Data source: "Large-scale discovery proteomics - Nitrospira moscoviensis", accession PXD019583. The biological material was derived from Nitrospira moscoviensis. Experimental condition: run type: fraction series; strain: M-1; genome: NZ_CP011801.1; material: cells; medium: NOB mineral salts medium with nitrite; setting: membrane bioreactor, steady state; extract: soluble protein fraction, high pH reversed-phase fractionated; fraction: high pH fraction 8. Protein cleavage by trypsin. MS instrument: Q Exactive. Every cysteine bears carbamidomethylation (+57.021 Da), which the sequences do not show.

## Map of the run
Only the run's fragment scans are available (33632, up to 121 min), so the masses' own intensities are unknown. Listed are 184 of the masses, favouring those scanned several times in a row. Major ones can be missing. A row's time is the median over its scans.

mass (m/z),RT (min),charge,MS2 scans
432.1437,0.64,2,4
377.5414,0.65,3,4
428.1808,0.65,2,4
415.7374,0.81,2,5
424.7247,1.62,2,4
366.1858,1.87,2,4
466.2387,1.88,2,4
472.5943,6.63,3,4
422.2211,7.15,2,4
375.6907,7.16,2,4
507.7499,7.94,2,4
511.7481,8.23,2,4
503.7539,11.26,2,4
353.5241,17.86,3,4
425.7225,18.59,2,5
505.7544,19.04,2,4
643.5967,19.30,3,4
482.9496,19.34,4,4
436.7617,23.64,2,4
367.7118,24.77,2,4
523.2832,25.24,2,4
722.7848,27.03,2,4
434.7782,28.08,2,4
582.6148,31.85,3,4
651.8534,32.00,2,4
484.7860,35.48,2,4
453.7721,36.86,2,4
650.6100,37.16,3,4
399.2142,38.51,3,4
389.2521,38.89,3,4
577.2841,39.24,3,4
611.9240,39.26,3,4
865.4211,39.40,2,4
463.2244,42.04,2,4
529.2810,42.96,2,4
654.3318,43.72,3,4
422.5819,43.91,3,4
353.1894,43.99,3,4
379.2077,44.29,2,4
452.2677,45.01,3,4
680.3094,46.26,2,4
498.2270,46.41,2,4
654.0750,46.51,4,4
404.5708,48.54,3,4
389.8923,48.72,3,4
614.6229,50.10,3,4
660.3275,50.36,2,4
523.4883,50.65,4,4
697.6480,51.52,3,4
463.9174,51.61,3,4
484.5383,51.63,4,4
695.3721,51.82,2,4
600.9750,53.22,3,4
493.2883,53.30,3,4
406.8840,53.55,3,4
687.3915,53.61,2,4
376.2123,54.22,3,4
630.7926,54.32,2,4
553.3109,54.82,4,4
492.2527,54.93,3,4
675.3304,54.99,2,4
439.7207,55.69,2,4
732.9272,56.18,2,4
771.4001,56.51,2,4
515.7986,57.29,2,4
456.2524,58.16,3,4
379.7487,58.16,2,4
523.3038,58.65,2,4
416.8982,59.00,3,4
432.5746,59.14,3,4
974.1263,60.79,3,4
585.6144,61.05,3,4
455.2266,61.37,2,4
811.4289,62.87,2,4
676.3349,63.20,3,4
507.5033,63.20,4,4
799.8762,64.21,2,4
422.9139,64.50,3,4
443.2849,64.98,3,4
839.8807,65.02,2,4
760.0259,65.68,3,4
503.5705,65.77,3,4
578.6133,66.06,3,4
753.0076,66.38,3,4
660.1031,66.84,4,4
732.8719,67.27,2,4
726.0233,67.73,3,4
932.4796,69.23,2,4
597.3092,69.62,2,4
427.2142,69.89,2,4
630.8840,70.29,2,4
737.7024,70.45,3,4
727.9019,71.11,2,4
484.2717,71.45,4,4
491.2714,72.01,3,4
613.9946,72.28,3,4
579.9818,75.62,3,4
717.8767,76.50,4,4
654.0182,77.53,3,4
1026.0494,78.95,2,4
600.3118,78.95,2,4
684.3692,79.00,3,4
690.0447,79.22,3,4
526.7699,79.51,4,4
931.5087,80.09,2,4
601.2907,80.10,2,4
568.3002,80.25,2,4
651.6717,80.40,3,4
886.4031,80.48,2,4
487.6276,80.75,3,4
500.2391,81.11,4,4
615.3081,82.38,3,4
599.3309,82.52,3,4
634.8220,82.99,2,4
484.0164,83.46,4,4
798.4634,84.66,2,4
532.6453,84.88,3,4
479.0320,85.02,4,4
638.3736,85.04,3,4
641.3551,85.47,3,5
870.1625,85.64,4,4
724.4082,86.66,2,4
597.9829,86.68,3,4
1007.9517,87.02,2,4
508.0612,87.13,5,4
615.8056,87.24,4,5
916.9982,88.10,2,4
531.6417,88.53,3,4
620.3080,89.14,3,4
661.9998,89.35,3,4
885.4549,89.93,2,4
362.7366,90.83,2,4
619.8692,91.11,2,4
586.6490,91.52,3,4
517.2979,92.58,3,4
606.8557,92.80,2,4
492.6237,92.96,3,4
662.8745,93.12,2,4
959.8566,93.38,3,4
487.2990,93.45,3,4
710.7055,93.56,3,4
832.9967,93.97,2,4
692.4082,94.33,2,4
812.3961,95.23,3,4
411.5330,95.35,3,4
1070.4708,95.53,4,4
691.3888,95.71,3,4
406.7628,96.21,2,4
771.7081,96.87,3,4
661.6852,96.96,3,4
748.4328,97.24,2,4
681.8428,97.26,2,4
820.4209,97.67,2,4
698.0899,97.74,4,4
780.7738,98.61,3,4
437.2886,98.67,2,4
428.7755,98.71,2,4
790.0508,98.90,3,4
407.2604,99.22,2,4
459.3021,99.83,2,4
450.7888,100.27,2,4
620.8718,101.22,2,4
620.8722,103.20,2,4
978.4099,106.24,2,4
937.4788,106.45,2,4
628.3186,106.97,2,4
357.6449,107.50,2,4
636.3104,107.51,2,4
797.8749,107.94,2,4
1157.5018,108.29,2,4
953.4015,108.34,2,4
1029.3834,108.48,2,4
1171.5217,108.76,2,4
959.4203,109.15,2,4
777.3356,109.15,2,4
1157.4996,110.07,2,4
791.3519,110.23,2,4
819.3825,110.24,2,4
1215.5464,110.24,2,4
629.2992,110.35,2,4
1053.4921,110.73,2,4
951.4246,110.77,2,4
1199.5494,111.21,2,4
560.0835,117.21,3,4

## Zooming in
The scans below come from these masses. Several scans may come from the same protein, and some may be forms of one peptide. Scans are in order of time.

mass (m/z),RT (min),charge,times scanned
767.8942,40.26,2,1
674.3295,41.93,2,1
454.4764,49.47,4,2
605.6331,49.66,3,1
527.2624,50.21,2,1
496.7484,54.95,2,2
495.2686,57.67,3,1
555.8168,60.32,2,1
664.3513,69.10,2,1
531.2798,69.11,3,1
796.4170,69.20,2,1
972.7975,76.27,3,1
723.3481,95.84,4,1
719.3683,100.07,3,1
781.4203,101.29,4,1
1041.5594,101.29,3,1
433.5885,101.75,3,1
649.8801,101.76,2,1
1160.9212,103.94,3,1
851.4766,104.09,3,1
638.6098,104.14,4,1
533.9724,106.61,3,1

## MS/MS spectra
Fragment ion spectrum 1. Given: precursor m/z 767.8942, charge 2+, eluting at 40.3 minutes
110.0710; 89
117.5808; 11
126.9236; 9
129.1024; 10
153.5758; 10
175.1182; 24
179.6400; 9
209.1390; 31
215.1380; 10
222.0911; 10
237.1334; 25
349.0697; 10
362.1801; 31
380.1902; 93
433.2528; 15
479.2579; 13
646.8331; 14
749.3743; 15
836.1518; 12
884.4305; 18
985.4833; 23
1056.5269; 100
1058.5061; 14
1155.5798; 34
ID: EIHVATFTSSSTVR (confidence 90%)
Protein: uroporphyrinogen-III C-methyltransferase (hemD, A0A0K2GBE6)
Labelled peaks:
110.07 imm. H
175.12 y1
209.14 int HV-CO
215.14 a2
237.13 int HV
362.18 b3-H2O
380.19 b3
479.26 b4
646.83 y12(2+)
884.43 y8
985.48 y9
1056.53 y10
1155.58 y11

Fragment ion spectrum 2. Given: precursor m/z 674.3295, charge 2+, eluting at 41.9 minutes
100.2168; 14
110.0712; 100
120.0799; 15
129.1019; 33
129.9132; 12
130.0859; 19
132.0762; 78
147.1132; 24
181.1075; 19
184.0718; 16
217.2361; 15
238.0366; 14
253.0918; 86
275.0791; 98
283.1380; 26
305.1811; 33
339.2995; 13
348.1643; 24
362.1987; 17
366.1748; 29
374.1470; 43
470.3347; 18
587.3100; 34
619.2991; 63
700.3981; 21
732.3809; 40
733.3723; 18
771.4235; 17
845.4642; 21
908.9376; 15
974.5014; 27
ID: NCVELLGGAESAK (confidence 99%)
Protein: uroporphyrinogen-III C-methyltransferase (hemD, A0A0K2GBE6)
Labelled peaks:
129.10 y1-H2O
130.09 y1-NH3
147.11 y1
275.08 b2
305.18 y3
374.15 b3
619.30 y7
732.38 y8
845.46 y9
974.50 y10

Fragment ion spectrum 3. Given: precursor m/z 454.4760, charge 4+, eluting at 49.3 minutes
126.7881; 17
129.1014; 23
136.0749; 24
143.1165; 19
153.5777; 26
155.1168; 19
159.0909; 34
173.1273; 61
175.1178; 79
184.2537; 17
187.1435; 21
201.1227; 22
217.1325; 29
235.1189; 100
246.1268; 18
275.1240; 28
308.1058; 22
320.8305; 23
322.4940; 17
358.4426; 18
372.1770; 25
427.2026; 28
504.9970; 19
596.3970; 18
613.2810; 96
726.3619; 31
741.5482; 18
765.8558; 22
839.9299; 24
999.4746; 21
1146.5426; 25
ID: LSPHHPFCIIWHDR (confidence 99%)
Protein: DHHA1 domain-containing protein (NITMOv2_4288, A0A0K2GI92)
Labelled peaks:
159.09 imm. W
173.13 a2
175.12 y1
201.12 b2
235.12 int PH
275.12 int HH
308.11 int FC
372.18 int PHH
427.20 y3
613.28 y4
726.36 y5
999.47 y7
1146.54 y8

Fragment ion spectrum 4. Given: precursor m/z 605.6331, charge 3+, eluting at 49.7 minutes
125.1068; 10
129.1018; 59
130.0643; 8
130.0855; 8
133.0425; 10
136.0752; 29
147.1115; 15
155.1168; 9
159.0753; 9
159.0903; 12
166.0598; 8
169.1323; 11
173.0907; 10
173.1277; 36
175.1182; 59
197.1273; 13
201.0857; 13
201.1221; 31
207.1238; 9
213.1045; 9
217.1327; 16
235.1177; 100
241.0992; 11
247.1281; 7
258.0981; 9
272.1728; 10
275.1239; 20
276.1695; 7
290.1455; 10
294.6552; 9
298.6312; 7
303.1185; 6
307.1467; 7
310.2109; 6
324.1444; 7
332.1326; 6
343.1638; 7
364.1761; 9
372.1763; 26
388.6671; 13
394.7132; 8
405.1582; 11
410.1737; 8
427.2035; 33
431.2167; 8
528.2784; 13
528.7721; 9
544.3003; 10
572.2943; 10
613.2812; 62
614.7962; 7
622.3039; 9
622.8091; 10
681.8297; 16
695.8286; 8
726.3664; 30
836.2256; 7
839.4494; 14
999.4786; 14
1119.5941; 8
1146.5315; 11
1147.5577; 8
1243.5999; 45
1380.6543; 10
Same neutral mass as scan 3, in a different charge state and at about the same time. Shared peaks include that scan's b2, y1, y3, y4, y5 and y7.
ID: LSPHHPFCIIWHDR (confidence 99%)
Protein: DHHA1 domain-containing protein (NITMOv2_4288, A0A0K2GI92)
Labelled peaks:
133.04 imm. C(cam)
159.09 imm. W
173.13 a2
175.12 y1
201.12 b2
207.12 int PH-CO
235.12 int PH
247.13 int HH-CO
275.12 int HH
290.15 y2
298.63 y4-NH3(2+)
307.15 y4(2+)
324.14 int WH
372.18 int PHH
405.16 int PFC
410.17 y3-NH3
427.20 y3
544.30 a5
572.29 b5
613.28 y4
622.30 y9(2+)
622.81 y9(2+)+i
681.83 y10-H2O(2+)
726.37 y5
839.45 y6
999.48 y7
1243.60 y9
1380.65 y10

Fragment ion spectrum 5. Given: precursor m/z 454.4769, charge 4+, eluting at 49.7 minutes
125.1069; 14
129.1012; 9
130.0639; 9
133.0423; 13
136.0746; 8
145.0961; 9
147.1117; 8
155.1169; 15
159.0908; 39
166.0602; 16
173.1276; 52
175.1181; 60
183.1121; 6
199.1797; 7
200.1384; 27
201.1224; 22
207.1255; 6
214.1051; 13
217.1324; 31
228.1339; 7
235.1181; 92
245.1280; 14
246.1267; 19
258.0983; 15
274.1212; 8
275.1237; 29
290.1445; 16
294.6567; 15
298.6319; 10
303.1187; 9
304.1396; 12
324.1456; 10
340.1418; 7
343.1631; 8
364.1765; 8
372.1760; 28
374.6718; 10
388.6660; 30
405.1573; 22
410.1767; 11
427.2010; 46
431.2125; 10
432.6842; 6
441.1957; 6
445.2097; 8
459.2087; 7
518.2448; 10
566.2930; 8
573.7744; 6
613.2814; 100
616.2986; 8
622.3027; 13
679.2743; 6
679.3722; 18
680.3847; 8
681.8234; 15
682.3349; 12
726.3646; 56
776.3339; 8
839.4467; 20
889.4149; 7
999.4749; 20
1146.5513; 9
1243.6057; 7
Same neutral mass as scan 4, at another charge and at about the same time. Recurring here: that scan's y2, y3, y4, y5, y6, y7, y9 and y9(2+).
ID: LSPHHPFCIIWHDR (confidence 99%)
Protein: DHHA1 domain-containing protein (NITMOv2_4288, A0A0K2GI92)
Labelled peaks:
133.04 imm. C(cam)
159.09 imm. W
173.13 a2
175.12 y1
183.11 b2-H2O
201.12 b2
214.11 y3(2+)
217.13 int PF-CO
235.12 int PH
245.13 int PF
246.13 int CI-CO
274.12 int CI
275.12 int HH
290.14 y2
298.63 y4-NH3(2+)
324.15 int WH
372.18 int PHH
405.16 int PFC
410.18 y3-NH3
427.20 y3
459.21 int SPHH
518.24 int PFCI
573.77 y8(2+)
613.28 y4
616.30 int PHHPF
622.30 y9(2+)
681.82 y10-H2O(2+)
726.36 y5
839.45 y6
999.47 y7
1146.55 y8
1243.61 y9

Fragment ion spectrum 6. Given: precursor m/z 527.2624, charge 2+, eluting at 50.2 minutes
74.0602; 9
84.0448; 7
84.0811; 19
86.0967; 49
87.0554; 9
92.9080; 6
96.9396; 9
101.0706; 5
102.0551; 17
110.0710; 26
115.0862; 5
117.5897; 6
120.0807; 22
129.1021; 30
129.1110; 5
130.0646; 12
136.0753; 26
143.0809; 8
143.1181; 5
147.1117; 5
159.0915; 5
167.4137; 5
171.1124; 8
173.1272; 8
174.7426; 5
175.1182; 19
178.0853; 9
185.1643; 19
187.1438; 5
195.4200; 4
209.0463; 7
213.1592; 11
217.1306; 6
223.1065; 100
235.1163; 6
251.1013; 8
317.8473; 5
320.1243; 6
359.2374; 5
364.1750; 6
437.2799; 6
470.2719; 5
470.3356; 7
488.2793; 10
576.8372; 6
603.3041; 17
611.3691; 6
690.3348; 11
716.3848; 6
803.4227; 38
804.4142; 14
ID: SYSLDELAR (confidence 99%)
Protein: Phosphoenolpyruvate synthase (ppsA, A0A0K2G7D9)
Labelled peaks:
84.04 imm. E-H2O
86.10 imm. L/I
102.06 imm. E
129.11 imm. R
136.08 imm. Y
175.12 y1
223.11 a2
251.10 b2
320.12 b3-H2O
359.24 y3
470.27 y4-H2O
488.28 y4
603.30 y5
716.38 y6
803.42 y7

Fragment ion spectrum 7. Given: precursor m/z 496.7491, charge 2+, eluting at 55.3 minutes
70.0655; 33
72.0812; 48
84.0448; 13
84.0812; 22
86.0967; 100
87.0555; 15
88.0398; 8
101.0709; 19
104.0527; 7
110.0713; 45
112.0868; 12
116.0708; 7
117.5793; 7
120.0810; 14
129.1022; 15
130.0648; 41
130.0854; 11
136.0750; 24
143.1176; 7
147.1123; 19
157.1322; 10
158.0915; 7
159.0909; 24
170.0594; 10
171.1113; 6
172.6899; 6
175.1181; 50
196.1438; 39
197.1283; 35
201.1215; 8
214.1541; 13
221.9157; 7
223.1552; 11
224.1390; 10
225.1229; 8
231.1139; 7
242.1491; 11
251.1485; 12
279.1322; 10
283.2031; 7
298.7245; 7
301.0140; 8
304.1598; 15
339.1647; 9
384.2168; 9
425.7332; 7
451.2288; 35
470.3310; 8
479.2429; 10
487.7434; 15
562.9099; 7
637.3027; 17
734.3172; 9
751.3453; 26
ID: QLNWFER (confidence 99%)
Protein: uroporphyrinogen-III C-methyltransferase (hemD, A0A0K2GBE6)
Labelled peaks:
84.04 imm. E-H2O
86.10 imm. L/I
87.06 imm. N
101.07 a1
112.09 imm. R-NH3
120.08 imm. F
158.09 y1-NH3
159.09 imm. W
175.12 y1
214.15 a2
224.14 b2-H2O
225.12 b2-NH3
242.15 b2
304.16 y2
339.16 b3-NH3
451.23 y3
487.74 precursor-H2O(2+)
637.30 y4
734.32 y5-NH3
751.35 y5

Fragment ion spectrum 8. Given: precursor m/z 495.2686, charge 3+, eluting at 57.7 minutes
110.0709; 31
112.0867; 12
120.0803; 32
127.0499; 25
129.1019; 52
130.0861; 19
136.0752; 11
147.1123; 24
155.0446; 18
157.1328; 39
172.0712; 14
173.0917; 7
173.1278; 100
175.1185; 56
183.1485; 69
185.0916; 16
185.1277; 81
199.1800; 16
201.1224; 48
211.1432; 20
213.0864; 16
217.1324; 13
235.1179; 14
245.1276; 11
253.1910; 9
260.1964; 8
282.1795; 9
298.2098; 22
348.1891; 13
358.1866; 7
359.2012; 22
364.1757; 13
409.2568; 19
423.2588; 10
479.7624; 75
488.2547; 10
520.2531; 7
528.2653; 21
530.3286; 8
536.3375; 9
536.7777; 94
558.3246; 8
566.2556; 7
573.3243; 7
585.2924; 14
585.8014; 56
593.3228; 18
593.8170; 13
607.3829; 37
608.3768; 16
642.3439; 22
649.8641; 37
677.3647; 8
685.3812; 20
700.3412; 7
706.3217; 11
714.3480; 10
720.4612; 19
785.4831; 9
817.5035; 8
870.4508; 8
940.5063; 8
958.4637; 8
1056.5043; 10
ID: TVLPDAGIEAWRR (confidence 90%)
Protein: uroporphyrinogen-III C-methyltransferase (hemD, A0A0K2GBE6)
Labelled peaks:
112.09 imm. R-NH3
173.13 a2
175.12 y1
201.12 b2
479.76 y8(2+)
528.27 y9-H2O(2+)
585.80 y10(2+)
642.34 y11(2+)
870.45 y7-NH3
940.51 y8-H2O

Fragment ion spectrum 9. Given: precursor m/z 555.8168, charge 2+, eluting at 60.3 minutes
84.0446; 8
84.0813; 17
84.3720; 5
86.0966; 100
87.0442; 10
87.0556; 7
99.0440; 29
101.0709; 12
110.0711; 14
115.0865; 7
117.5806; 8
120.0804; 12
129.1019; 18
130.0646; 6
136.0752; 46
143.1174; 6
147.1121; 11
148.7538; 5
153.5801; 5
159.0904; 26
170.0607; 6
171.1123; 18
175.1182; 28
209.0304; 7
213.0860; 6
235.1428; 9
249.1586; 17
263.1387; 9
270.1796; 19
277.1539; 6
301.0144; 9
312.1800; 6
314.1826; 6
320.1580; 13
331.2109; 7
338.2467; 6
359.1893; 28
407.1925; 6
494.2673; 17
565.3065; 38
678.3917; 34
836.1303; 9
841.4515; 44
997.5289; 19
ID: LGVYLAYGVR (confidence 99%)
Protein: DUF4136 domain-containing protein (NITMOv2_0893, A0A0K2G8P2)
Labelled peaks:
86.10 imm. L/I
136.08 imm. Y
143.12 a2
171.11 b2
175.12 y1
235.14 int VY-CO
249.16 int YL-CO
263.14 int VY
270.18 b3
277.15 int YL
314.18 y3-NH3
320.16 int GVY
331.21 y3
494.27 y4
565.31 y5
678.39 y6
841.45 y7
997.53 y9

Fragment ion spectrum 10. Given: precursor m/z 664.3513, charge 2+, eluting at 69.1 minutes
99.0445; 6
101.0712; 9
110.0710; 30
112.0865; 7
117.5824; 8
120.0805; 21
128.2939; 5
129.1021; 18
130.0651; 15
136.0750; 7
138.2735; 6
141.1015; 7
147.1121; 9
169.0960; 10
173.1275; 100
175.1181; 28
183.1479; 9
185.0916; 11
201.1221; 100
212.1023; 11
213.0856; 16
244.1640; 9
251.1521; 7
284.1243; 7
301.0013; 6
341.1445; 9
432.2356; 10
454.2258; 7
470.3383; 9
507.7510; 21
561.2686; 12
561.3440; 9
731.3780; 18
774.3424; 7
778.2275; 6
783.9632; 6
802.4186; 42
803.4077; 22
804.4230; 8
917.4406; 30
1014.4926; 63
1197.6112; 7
Compared with scan 8, this peptide measures about 156.10 Da lighter. Recurring here: that scan's b2 and y1. Shifted by that mass, divided by the ion's charge: scan 8's y10(2+) to 507.75 (y9(2+) here).
ID: TVLPDAGIEAWR (confidence 99%)
Protein: uroporphyrinogen-III C-methyltransferase (hemD, A0A0K2GBE6)
Labelled peaks:
112.09 imm. R-NH3
173.13 a2
175.12 y1
185.09 int PD-CO
201.12 b2
213.09 int PD
284.12 int PDA
341.14 int PDAG
432.24 y3
454.23 int PDAGI
507.75 y9(2+)
561.27 y4
731.38 y6
802.42 y7
917.44 y8
1014.49 y9

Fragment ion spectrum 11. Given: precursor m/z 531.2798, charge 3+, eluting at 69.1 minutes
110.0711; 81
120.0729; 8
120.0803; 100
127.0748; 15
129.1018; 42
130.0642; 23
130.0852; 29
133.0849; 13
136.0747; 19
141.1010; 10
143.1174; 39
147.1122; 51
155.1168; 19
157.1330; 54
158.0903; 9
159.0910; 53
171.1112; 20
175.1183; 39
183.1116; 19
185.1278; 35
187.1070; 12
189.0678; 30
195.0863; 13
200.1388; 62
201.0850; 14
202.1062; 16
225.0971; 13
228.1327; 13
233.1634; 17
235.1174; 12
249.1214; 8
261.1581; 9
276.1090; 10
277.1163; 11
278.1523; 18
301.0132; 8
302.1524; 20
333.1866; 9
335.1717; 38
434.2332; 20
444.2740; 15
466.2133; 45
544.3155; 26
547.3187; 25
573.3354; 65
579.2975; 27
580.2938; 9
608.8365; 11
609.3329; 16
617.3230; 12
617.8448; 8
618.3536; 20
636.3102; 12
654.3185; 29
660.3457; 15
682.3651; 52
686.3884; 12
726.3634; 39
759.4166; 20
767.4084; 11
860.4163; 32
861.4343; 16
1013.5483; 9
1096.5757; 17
ID: LASSHGTLVFLMGMK (confidence 99%)
Protein: uroporphyrinogen-III C-methyltransferase (hemD, A0A0K2GBE6)
Labelled peaks:
110.07 imm. H
120.08 imm. F
129.10 y1-H2O
130.09 y1-NH3
147.11 y1
157.13 a2
185.13 b2
225.10 y4-NH3(2+)
278.15 y2
302.15 int LMG
335.17 y3
466.21 y4
579.30 y5
617.32 y11(2+)
636.31 b7-H2O
654.32 b7
726.36 y6
767.41 b8
1096.58 y10
Looks chimeric with: RNLFEAELALTGTR, 3+, precursor 530.96. Ions: y1 175.12, y3 333.19, y4 434.23, y5 547.32, y6 618.35, b5 660.35

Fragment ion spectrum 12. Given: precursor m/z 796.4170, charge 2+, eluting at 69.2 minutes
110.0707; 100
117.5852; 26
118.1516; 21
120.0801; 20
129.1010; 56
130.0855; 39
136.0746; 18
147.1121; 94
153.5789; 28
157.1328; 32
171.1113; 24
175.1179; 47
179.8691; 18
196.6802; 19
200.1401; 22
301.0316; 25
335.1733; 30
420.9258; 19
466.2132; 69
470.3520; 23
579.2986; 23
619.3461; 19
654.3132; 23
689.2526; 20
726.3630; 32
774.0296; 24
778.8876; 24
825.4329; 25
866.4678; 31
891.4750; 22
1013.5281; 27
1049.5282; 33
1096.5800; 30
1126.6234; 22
Same neutral mass as scan 11, at another charge and at about the same time. Recurring here: scan 11's b7, y1, y3, y4, y5, y6 and y10.
ID: LASSHGTLVFLMGMK (confidence 99%)
Protein: uroporphyrinogen-III C-methyltransferase (hemD, A0A0K2GBE6)
Labelled peaks:
110.07 imm. H
120.08 imm. F
129.10 y1-H2O
130.09 y1-NH3
147.11 y1
157.13 a2
335.17 y3
466.21 y4
579.30 y5
654.31 b7
726.36 y6
825.43 y7
866.47 b9
1013.53 b10
1096.58 y10
1126.62 b11

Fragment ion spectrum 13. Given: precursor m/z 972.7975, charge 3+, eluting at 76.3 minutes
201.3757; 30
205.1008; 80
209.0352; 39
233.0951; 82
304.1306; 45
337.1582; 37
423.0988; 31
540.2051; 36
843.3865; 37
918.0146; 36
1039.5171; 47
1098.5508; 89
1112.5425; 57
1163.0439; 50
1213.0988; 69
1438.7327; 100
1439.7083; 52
ID: TMASTVTFVTGHEDPDKPETALEWPR selected as M+1 (confidence 90%)
Protein: uroporphyrinogen-III C-methyltransferase (hemD, A0A0K2GBE6)
Labelled peaks:
205.10 a2
233.10 b2
304.13 b3
1039.52 b10
1098.55 y9
1112.54 y19(2+)
1163.04 y20(2+)
1438.73 y12

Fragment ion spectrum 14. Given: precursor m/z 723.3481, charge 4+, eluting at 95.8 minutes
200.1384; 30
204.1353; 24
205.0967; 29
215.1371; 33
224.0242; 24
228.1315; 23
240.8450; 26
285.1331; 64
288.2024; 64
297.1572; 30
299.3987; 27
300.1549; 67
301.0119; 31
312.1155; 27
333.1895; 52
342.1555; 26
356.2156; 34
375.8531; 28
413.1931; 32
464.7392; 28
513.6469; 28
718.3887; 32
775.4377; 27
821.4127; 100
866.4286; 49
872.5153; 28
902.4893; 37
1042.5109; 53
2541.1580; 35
ID: FHGAPTLVLYHADCSDGFGAAWAIWK (confidence 60%) / something else (confidence 40%)
Protein: DHHA1 domain-containing protein (NITMOv2_4288, A0A0K2GI92), if the peptide is right
Labelled peaks:
285.13 b2
333.19 y2
342.16 b3
413.19 b4
902.49 y8

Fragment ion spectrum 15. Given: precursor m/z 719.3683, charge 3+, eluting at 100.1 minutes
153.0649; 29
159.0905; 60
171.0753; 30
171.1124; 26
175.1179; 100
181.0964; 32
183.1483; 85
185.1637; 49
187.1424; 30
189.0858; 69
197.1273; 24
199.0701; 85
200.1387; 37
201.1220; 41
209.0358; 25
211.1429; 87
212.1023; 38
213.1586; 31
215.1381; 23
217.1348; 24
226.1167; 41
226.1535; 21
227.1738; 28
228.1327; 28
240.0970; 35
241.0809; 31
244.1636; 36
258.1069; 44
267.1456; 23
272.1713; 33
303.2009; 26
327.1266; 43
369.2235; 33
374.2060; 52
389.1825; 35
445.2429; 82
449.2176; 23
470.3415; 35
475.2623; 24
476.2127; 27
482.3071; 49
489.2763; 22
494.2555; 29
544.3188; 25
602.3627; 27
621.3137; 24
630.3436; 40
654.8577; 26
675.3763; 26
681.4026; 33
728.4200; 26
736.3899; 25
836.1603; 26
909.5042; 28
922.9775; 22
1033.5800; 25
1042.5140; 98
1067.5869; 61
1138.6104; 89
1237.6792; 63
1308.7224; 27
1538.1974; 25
ID: DTQEPLYAVASALDHQLGVK selected as M+1 (confidence 90%)
Protein: Tn7-like transposition protein A (NITMOv2_4280, A0A0K2GJ44)
Labelled peaks:
189.09 a2
199.07 b2-H2O
303.20 y3
327.13 b3-H2O
374.21 int PLY
445.24 int PLYA
654.86 y13(2+)
681.40 y6
736.39 y14(2+)
909.50 y8
1067.59 y10
1138.61 y11
1237.68 y12
1308.72 y13

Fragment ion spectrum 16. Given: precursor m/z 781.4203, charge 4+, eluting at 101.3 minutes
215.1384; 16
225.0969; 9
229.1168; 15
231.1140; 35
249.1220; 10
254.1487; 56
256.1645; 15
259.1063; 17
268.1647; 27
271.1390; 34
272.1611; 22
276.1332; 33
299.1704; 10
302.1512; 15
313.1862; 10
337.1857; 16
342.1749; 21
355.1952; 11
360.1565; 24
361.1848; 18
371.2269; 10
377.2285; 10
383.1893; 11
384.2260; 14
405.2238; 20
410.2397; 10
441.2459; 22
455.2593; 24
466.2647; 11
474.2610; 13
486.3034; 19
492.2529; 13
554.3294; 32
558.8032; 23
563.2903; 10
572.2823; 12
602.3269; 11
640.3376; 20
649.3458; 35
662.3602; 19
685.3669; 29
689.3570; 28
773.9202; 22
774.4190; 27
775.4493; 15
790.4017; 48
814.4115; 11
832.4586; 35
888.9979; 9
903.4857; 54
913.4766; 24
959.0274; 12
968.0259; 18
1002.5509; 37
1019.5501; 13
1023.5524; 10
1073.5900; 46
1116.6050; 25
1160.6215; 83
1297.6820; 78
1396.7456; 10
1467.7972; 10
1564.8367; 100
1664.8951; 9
ID: LAAQAVMVEFQGTIVPAVHSAVLTSQIGER (confidence 99%)
Protein: DHHA1 domain-containing protein (NITMOv2_4288, A0A0K2GI92)
Labelled peaks:
215.14 int TI
225.10 int HS
229.12 int VE
231.11 int VM
254.15 int GTI-H2O
256.16 b3
268.16 int VPA
271.14 int AAQ
272.16 int GTI
276.13 int FQ
299.17 int QAV
302.15 int AVM
342.17 int AAQA
360.16 int MVE
361.18 y3
371.23 int GTIV
384.23 b4
405.22 int PAVH
455.26 b5
474.26 y4
492.25 int PAVHS
554.33 b6
563.29 int PAVHSA
602.33 y5
640.34 y12-H2O(2+)
649.35 y12(2+)
685.37 b7
689.36 y6
773.92 y15-H2O(2+)
774.42 y15-NH3(2+)
790.40 y7
832.46 y16(2+)
889.00 y17(2+)
903.49 y8
913.48 b9
959.03 y19-H2O(2+)
968.03 y19(2+)
1002.55 y9
1023.55 y20-NH3(2+)
1073.59 y10
1160.62 y11
1297.68 y12
1396.75 y13
1467.80 y14
1564.84 y15

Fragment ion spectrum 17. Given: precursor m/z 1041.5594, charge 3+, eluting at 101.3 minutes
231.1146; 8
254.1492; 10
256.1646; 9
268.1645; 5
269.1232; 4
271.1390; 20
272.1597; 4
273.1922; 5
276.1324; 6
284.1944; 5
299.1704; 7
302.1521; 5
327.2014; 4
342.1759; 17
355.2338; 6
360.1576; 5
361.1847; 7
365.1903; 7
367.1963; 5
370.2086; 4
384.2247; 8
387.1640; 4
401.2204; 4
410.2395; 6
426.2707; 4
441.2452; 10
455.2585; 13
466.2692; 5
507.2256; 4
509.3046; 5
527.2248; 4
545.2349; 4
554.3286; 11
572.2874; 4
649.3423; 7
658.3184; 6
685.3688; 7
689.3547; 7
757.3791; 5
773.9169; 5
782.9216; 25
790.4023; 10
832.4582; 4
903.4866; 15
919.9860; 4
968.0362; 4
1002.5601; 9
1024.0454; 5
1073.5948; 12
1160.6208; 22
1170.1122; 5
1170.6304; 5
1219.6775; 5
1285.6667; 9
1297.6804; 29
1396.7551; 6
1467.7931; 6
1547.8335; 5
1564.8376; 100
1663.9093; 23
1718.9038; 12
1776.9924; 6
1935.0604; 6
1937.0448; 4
The same neutral mass as scan 16, in a different charge state and at about the same time. Shared peaks include scan 16's y11, y12, y12(2+), y13, y14, y15, y16(2+) and y19(2+).
ID: LAAQAVMVEFQGTIVPAVHSAVLTSQIGER (confidence 99%)
Protein: DHHA1 domain-containing protein (NITMOv2_4288, A0A0K2GI92)
Labelled peaks:
231.11 int VM
254.15 int GTI-H2O
256.16 b3
268.16 int VPA
271.14 int AAQ
272.16 int GTI
276.13 int FQ
284.19 int AVL
299.17 int QAV
302.15 int AVM
342.18 int AAQA
360.16 int MVE
361.18 y3
367.20 b4-NH3
370.21 int AQAV
384.22 b4
401.22 int AVMV
455.26 b5
507.23 int MVEF
554.33 b6
649.34 y12(2+)
685.37 b7
689.35 y6
773.92 y15-H2O(2+)
782.92 y15(2+)
790.40 y7
832.46 y16(2+)
903.49 y8
968.04 y19(2+)
1002.56 y9
1073.59 y10
1160.62 y11
1170.11 y22(2+)
1297.68 y12
1396.76 y13
1467.79 y14
1547.83 y15-NH3
1564.84 y15
1663.91 y16
1776.99 y17
1935.06 y19

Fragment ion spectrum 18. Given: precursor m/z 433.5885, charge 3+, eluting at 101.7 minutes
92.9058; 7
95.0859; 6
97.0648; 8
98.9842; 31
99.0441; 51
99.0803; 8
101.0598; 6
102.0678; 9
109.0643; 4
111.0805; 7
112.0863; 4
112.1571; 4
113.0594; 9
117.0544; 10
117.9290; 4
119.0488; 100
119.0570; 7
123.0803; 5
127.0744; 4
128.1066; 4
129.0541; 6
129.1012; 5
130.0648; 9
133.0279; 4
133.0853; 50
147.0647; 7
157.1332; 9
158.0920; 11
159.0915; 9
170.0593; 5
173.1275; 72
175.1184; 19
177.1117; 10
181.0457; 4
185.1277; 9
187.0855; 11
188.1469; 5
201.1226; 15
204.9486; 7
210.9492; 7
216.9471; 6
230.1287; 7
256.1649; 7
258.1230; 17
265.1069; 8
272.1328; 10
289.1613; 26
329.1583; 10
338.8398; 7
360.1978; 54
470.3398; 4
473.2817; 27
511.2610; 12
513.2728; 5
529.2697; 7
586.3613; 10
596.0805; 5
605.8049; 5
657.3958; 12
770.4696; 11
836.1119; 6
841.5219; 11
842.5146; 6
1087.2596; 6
ID: SIAWALALLAGGR (confidence 99%)
Protein: Putative Inositol-phosphate phosphatase (NITMOv2_4820, A0A0K2GJQ6)
Labelled peaks:
112.09 imm. R-NH3
158.09 y1-NH3
159.09 imm. W
173.13 a2
175.12 y1
201.12 b2
256.16 int ALA
272.13 y3-NH3
289.16 y3
329.16 int AWA
360.20 y4
473.28 y5
511.26 b5-H2O
529.27 b5
586.36 y6
657.40 y7
841.52 y9

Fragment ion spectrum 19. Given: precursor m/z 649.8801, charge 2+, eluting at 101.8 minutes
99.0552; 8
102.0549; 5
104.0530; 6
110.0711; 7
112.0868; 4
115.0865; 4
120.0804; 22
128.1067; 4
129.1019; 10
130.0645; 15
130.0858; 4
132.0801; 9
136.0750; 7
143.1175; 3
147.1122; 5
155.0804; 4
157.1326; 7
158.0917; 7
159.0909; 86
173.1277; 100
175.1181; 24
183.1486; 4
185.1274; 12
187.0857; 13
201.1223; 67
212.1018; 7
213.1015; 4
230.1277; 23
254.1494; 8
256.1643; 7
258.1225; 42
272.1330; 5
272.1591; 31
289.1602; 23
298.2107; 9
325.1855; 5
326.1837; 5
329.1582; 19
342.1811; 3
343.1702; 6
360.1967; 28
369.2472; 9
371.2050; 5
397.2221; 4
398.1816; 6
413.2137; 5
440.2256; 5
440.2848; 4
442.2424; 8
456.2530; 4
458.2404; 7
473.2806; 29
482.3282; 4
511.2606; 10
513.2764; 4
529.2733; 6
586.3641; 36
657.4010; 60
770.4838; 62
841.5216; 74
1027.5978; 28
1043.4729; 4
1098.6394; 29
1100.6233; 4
The same neutral mass as scan 18, at another charge and at about the same time. Recurring here: that scan's b5, y1, y3, y4, y5, y6, y7 and y9.
ID: SIAWALALLAGGR (confidence 99%)
Protein: Putative Inositol-phosphate phosphatase (NITMOv2_4820, A0A0K2GJQ6)
Labelled peaks:
112.09 imm. R-NH3
157.13 int IA-CO
158.09 y1-NH3
159.09 imm. W
173.13 a2
175.12 y1
185.13 int IA
201.12 b2
230.13 int AW-CO
254.15 b3-H2O
256.16 int ALA
258.12 int AW
272.13 y3-NH3
272.16 b3
289.16 y3
298.21 int LAL
329.16 int AWA
343.17 y4-NH3
360.20 y4
369.25 int ALAL
371.21 int IAW
440.23 b4-H2O
442.24 int IAWA
456.25 y5-NH3
458.24 b4
473.28 y5
511.26 b5-H2O
529.27 b5
586.36 y6
657.40 y7
770.48 y8
841.52 y9
1027.60 y10
1098.64 y11

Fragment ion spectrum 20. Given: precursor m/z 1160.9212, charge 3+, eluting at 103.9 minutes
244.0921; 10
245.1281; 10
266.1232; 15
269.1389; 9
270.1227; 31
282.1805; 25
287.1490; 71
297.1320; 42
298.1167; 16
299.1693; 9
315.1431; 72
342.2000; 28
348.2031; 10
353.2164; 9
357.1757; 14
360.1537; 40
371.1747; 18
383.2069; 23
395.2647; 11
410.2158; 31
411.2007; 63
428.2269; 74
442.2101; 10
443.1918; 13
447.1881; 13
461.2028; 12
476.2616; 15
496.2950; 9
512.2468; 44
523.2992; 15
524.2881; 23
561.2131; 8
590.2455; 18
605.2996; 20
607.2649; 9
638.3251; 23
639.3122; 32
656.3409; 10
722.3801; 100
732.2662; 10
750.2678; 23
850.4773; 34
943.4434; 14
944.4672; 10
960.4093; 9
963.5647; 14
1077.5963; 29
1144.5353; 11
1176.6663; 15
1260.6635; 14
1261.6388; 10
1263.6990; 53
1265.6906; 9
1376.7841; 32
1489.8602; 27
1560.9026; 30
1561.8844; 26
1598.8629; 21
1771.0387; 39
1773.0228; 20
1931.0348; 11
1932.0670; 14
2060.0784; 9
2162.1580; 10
ID: QWIIDMSSPFDTECPIALLSVNLKPIHQEV (confidence 99%)
Protein: Tn7-like transposition protein A (NITMOv2_4280, A0A0K2GJ44)
Labelled peaks:
245.13 int PF
266.12 int HQ
282.18 int PIA
287.15 a2
297.13 b2-H2O
298.12 b2-NH3
315.14 b2
342.20 int IID
348.20 int PIH
357.18 y3-H2O
360.15 int PFD
371.17 int CPI
395.26 int PIAL
410.22 b3-H2O
411.20 b3-NH3
428.23 b3
442.21 int CPIA
447.19 int IDMS
461.20 int PFDT
476.26 int PIHQ
512.25 y4
523.30 b4-H2O
524.29 b4-NH3
590.25 int PFDTE
605.30 int PIHQE
638.33 b5-H2O
639.31 b5-NH3
656.34 b5
722.38 y6
750.27 int PFDTEC
850.48 y7
963.56 y8
1077.60 y9
1176.67 y10
1260.66 y22(2+)
1263.70 y11
1376.78 y12
1489.86 y13
1560.90 y14
1771.04 y16

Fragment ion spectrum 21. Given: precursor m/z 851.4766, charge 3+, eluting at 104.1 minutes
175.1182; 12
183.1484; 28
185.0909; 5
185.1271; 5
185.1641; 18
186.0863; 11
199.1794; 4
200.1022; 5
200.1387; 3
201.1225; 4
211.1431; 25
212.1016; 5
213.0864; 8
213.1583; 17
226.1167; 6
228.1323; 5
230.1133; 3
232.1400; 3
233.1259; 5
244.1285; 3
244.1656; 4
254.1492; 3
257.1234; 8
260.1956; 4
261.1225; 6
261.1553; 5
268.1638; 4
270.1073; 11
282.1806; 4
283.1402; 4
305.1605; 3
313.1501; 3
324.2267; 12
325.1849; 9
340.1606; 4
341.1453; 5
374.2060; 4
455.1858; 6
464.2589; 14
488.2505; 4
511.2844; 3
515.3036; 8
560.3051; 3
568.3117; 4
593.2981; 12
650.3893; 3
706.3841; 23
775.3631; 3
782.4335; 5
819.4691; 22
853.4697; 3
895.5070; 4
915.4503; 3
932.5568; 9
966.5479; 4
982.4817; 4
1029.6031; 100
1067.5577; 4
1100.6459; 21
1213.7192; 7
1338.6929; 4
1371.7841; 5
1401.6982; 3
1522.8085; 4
ID: GQAQTAGPIKDLSALAPLLIEAAFR selected as M+1 (confidence 99%)
Protein: DUF4136 domain-containing protein (NITMOv2_0893, A0A0K2G8P2)
Labelled peaks:
175.12 y1
183.15 int PI-CO
185.13 int AL
186.09 b2
200.10 int QA
201.12 int LS
211.14 int PI
212.10 int QT-H2O
226.12 int AGP
230.11 int QT
244.13 int KD
257.12 b3
268.16 int GPI
282.18 int LAP
305.16 y2-NH3
324.23 int PLL
464.26 y4
515.30 y9(2+)
593.30 y5
706.38 y6
819.47 y7
932.56 y8
1029.60 y9
1067.56 b11
1100.65 y10
1213.72 y11
1338.69 b14
1371.78 y13
1522.81 b16

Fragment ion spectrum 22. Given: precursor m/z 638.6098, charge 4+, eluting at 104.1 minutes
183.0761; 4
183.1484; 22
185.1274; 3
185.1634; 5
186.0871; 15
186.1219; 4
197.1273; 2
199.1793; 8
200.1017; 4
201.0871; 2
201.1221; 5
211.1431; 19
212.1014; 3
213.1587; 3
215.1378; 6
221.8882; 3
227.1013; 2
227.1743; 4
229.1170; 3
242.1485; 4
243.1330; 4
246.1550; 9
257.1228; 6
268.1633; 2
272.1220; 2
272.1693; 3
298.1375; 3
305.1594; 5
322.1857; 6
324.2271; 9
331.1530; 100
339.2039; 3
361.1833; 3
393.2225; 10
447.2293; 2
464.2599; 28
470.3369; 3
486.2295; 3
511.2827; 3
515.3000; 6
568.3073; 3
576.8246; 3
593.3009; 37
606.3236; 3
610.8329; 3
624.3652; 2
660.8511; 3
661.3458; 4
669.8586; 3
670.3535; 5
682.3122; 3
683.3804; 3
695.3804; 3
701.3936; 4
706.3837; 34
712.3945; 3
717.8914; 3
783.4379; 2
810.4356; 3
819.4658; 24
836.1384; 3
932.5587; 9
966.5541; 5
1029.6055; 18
ID: GQAQTAGPIKDLSALAPLLIEAAFR (confidence 99%)
Protein: DUF4136 domain-containing protein (NITMOv2_0893, A0A0K2G8P2)
Labelled peaks:
183.08 int EA-H2O
183.15 int PI-CO
185.13 int AL
186.09 b2
199.18 int LL-CO
200.10 int QA
201.09 int EA
201.12 int LS
211.14 int PI
215.14 int IE-CO
227.17 int LL
229.12 int DL
243.13 int IE
257.12 b3
268.16 int GPI
272.12 int EAA
305.16 y2-NH3
322.19 y2
324.23 int PLL
339.20 int AGPI
393.22 y3
447.23 y4-NH3
464.26 y4
486.23 b5
515.30 y9(2+)
593.30 y5
660.85 b14-H2O(2+)
661.35 b14-NH3(2+)
669.86 b14(2+)
706.38 y6
810.44 b17(2+)
819.47 y7
932.56 y8
1029.61 y9

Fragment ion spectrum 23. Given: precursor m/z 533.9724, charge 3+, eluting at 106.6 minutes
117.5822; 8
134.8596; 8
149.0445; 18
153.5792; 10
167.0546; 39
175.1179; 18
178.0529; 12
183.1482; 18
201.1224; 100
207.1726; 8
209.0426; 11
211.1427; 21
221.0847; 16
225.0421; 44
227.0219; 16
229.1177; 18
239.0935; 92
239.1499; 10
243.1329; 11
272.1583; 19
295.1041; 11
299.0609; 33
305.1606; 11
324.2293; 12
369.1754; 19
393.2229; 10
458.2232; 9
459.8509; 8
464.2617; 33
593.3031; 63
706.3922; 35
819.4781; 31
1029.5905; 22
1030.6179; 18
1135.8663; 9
Compared with scan 22, the neutral mass is about 951.51 Da lighter. Recurring here: scan 22's y3, y4, y5, y6, y7 and y9.
ID: DLSALAPLLIEAAFR (confidence 99%)
Protein: DUF4136 domain-containing protein (NITMOv2_0893, A0A0K2G8P2)
Labelled peaks:
175.12 y1
183.15 int PL-CO
201.12 a2
211.14 int PL
229.12 b2
243.13 int IE
272.16 int LSA
305.16 y2-NH3
324.23 int PLL
369.18 b4-H2O
393.22 y3
464.26 y4
593.30 y5
706.39 y6
819.48 y7
1029.59 y9

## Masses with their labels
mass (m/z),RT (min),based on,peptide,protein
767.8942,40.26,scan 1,EIHVATFTSSSTVR,hemD
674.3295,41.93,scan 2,NCVELLGGAESAK,hemD
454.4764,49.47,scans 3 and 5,LSPHHPFCIIWHDR,DHHA1 domain-containing protein (A0A0K2GI92)
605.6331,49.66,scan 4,LSPHHPFCIIWHDR,DHHA1 domain-containing protein (A0A0K2GI92)
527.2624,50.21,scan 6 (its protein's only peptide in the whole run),SYSLDELAR,ppsA (rests on one peptide)
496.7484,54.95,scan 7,QLNWFER,hemD
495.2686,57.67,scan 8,TVLPDAGIEAWRR,hemD
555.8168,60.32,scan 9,LGVYLAYGVR,DUF4136 domain-containing protein (A0A0K2G8P2)
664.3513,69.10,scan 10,TVLPDAGIEAWR,hemD
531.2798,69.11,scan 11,LASSHGTLVFLMGMK,hemD
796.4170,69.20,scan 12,LASSHGTLVFLMGMK,hemD
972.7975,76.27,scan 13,TMASTVTFVTGHEDPDKPETALEWPR selected as M+1,hemD
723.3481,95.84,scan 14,FHGAPTLVLYHADCSDGFGAAWAIWK (uncertain),"DHHA1 domain-containing protein (A0A0K2GI92), if the peptide is right"
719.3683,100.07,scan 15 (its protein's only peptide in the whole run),DTQEPLYAVASALDHQLGVK selected as M+1,Tn7-like transposition protein A (A0A0K2GJ44) (rests on one peptide)
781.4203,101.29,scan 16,LAAQAVMVEFQGTIVPAVHSAVLTSQIGER,DHHA1 domain-containing protein (A0A0K2GI92)
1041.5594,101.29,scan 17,LAAQAVMVEFQGTIVPAVHSAVLTSQIGER,DHHA1 domain-containing protein (A0A0K2GI92)
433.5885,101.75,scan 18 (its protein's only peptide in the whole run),SIAWALALLAGGR,Putative Inositol-phosphate phosphatase (A0A0K2GJQ6) (rests on one peptide)
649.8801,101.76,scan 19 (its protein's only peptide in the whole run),SIAWALALLAGGR,Putative Inositol-phosphate phosphatase (A0A0K2GJQ6) (rests on one peptide)
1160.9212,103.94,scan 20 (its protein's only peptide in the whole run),QWIIDMSSPFDTECPIALLSVNLKPIHQEV,Tn7-like transposition protein A (A0A0K2GJ44) (rests on one peptide)
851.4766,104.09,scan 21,GQAQTAGPIKDLSALAPLLIEAAFR selected as M+1,DUF4136 domain-containing protein (A0A0K2G8P2)
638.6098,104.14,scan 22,GQAQTAGPIKDLSALAPLLIEAAFR,DUF4136 domain-containing protein (A0A0K2G8P2)
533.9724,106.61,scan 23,DLSALAPLLIEAAFR,DUF4136 domain-containing protein (A0A0K2G8P2)

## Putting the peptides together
- Scans 1, 2, 7, 8, 10, 11, 12 and 13: 7 peptides of uroporphyrinogen-III C-methyltransferase (hemD, A0A0K2GBE6). These scans cover residues 140-180, 247-253, 419-431 and 437-463 of its 521 residues.
- Scans 3, 4, 5, 16 and 17: 2 peptides of DHHA1 domain-containing protein (NITMOv2_4288, A0A0K2GI92). These scans cover residues 186-229 of its 291 residues. Scan 14 may belong here too.
- Scans 9, 21, 22 and 23: 3 peptides of DUF4136 domain-containing protein (NITMOv2_0893, A0A0K2G8P2). These scans cover residues 85-94 and 162-186 of its 212 residues.
- Scans 15 and 20: 2 peptides of Tn7-like transposition protein A (NITMOv2_4280, A0A0K2GJ44). These scans cover residues 213-232 and 248-277 of its 277 residues.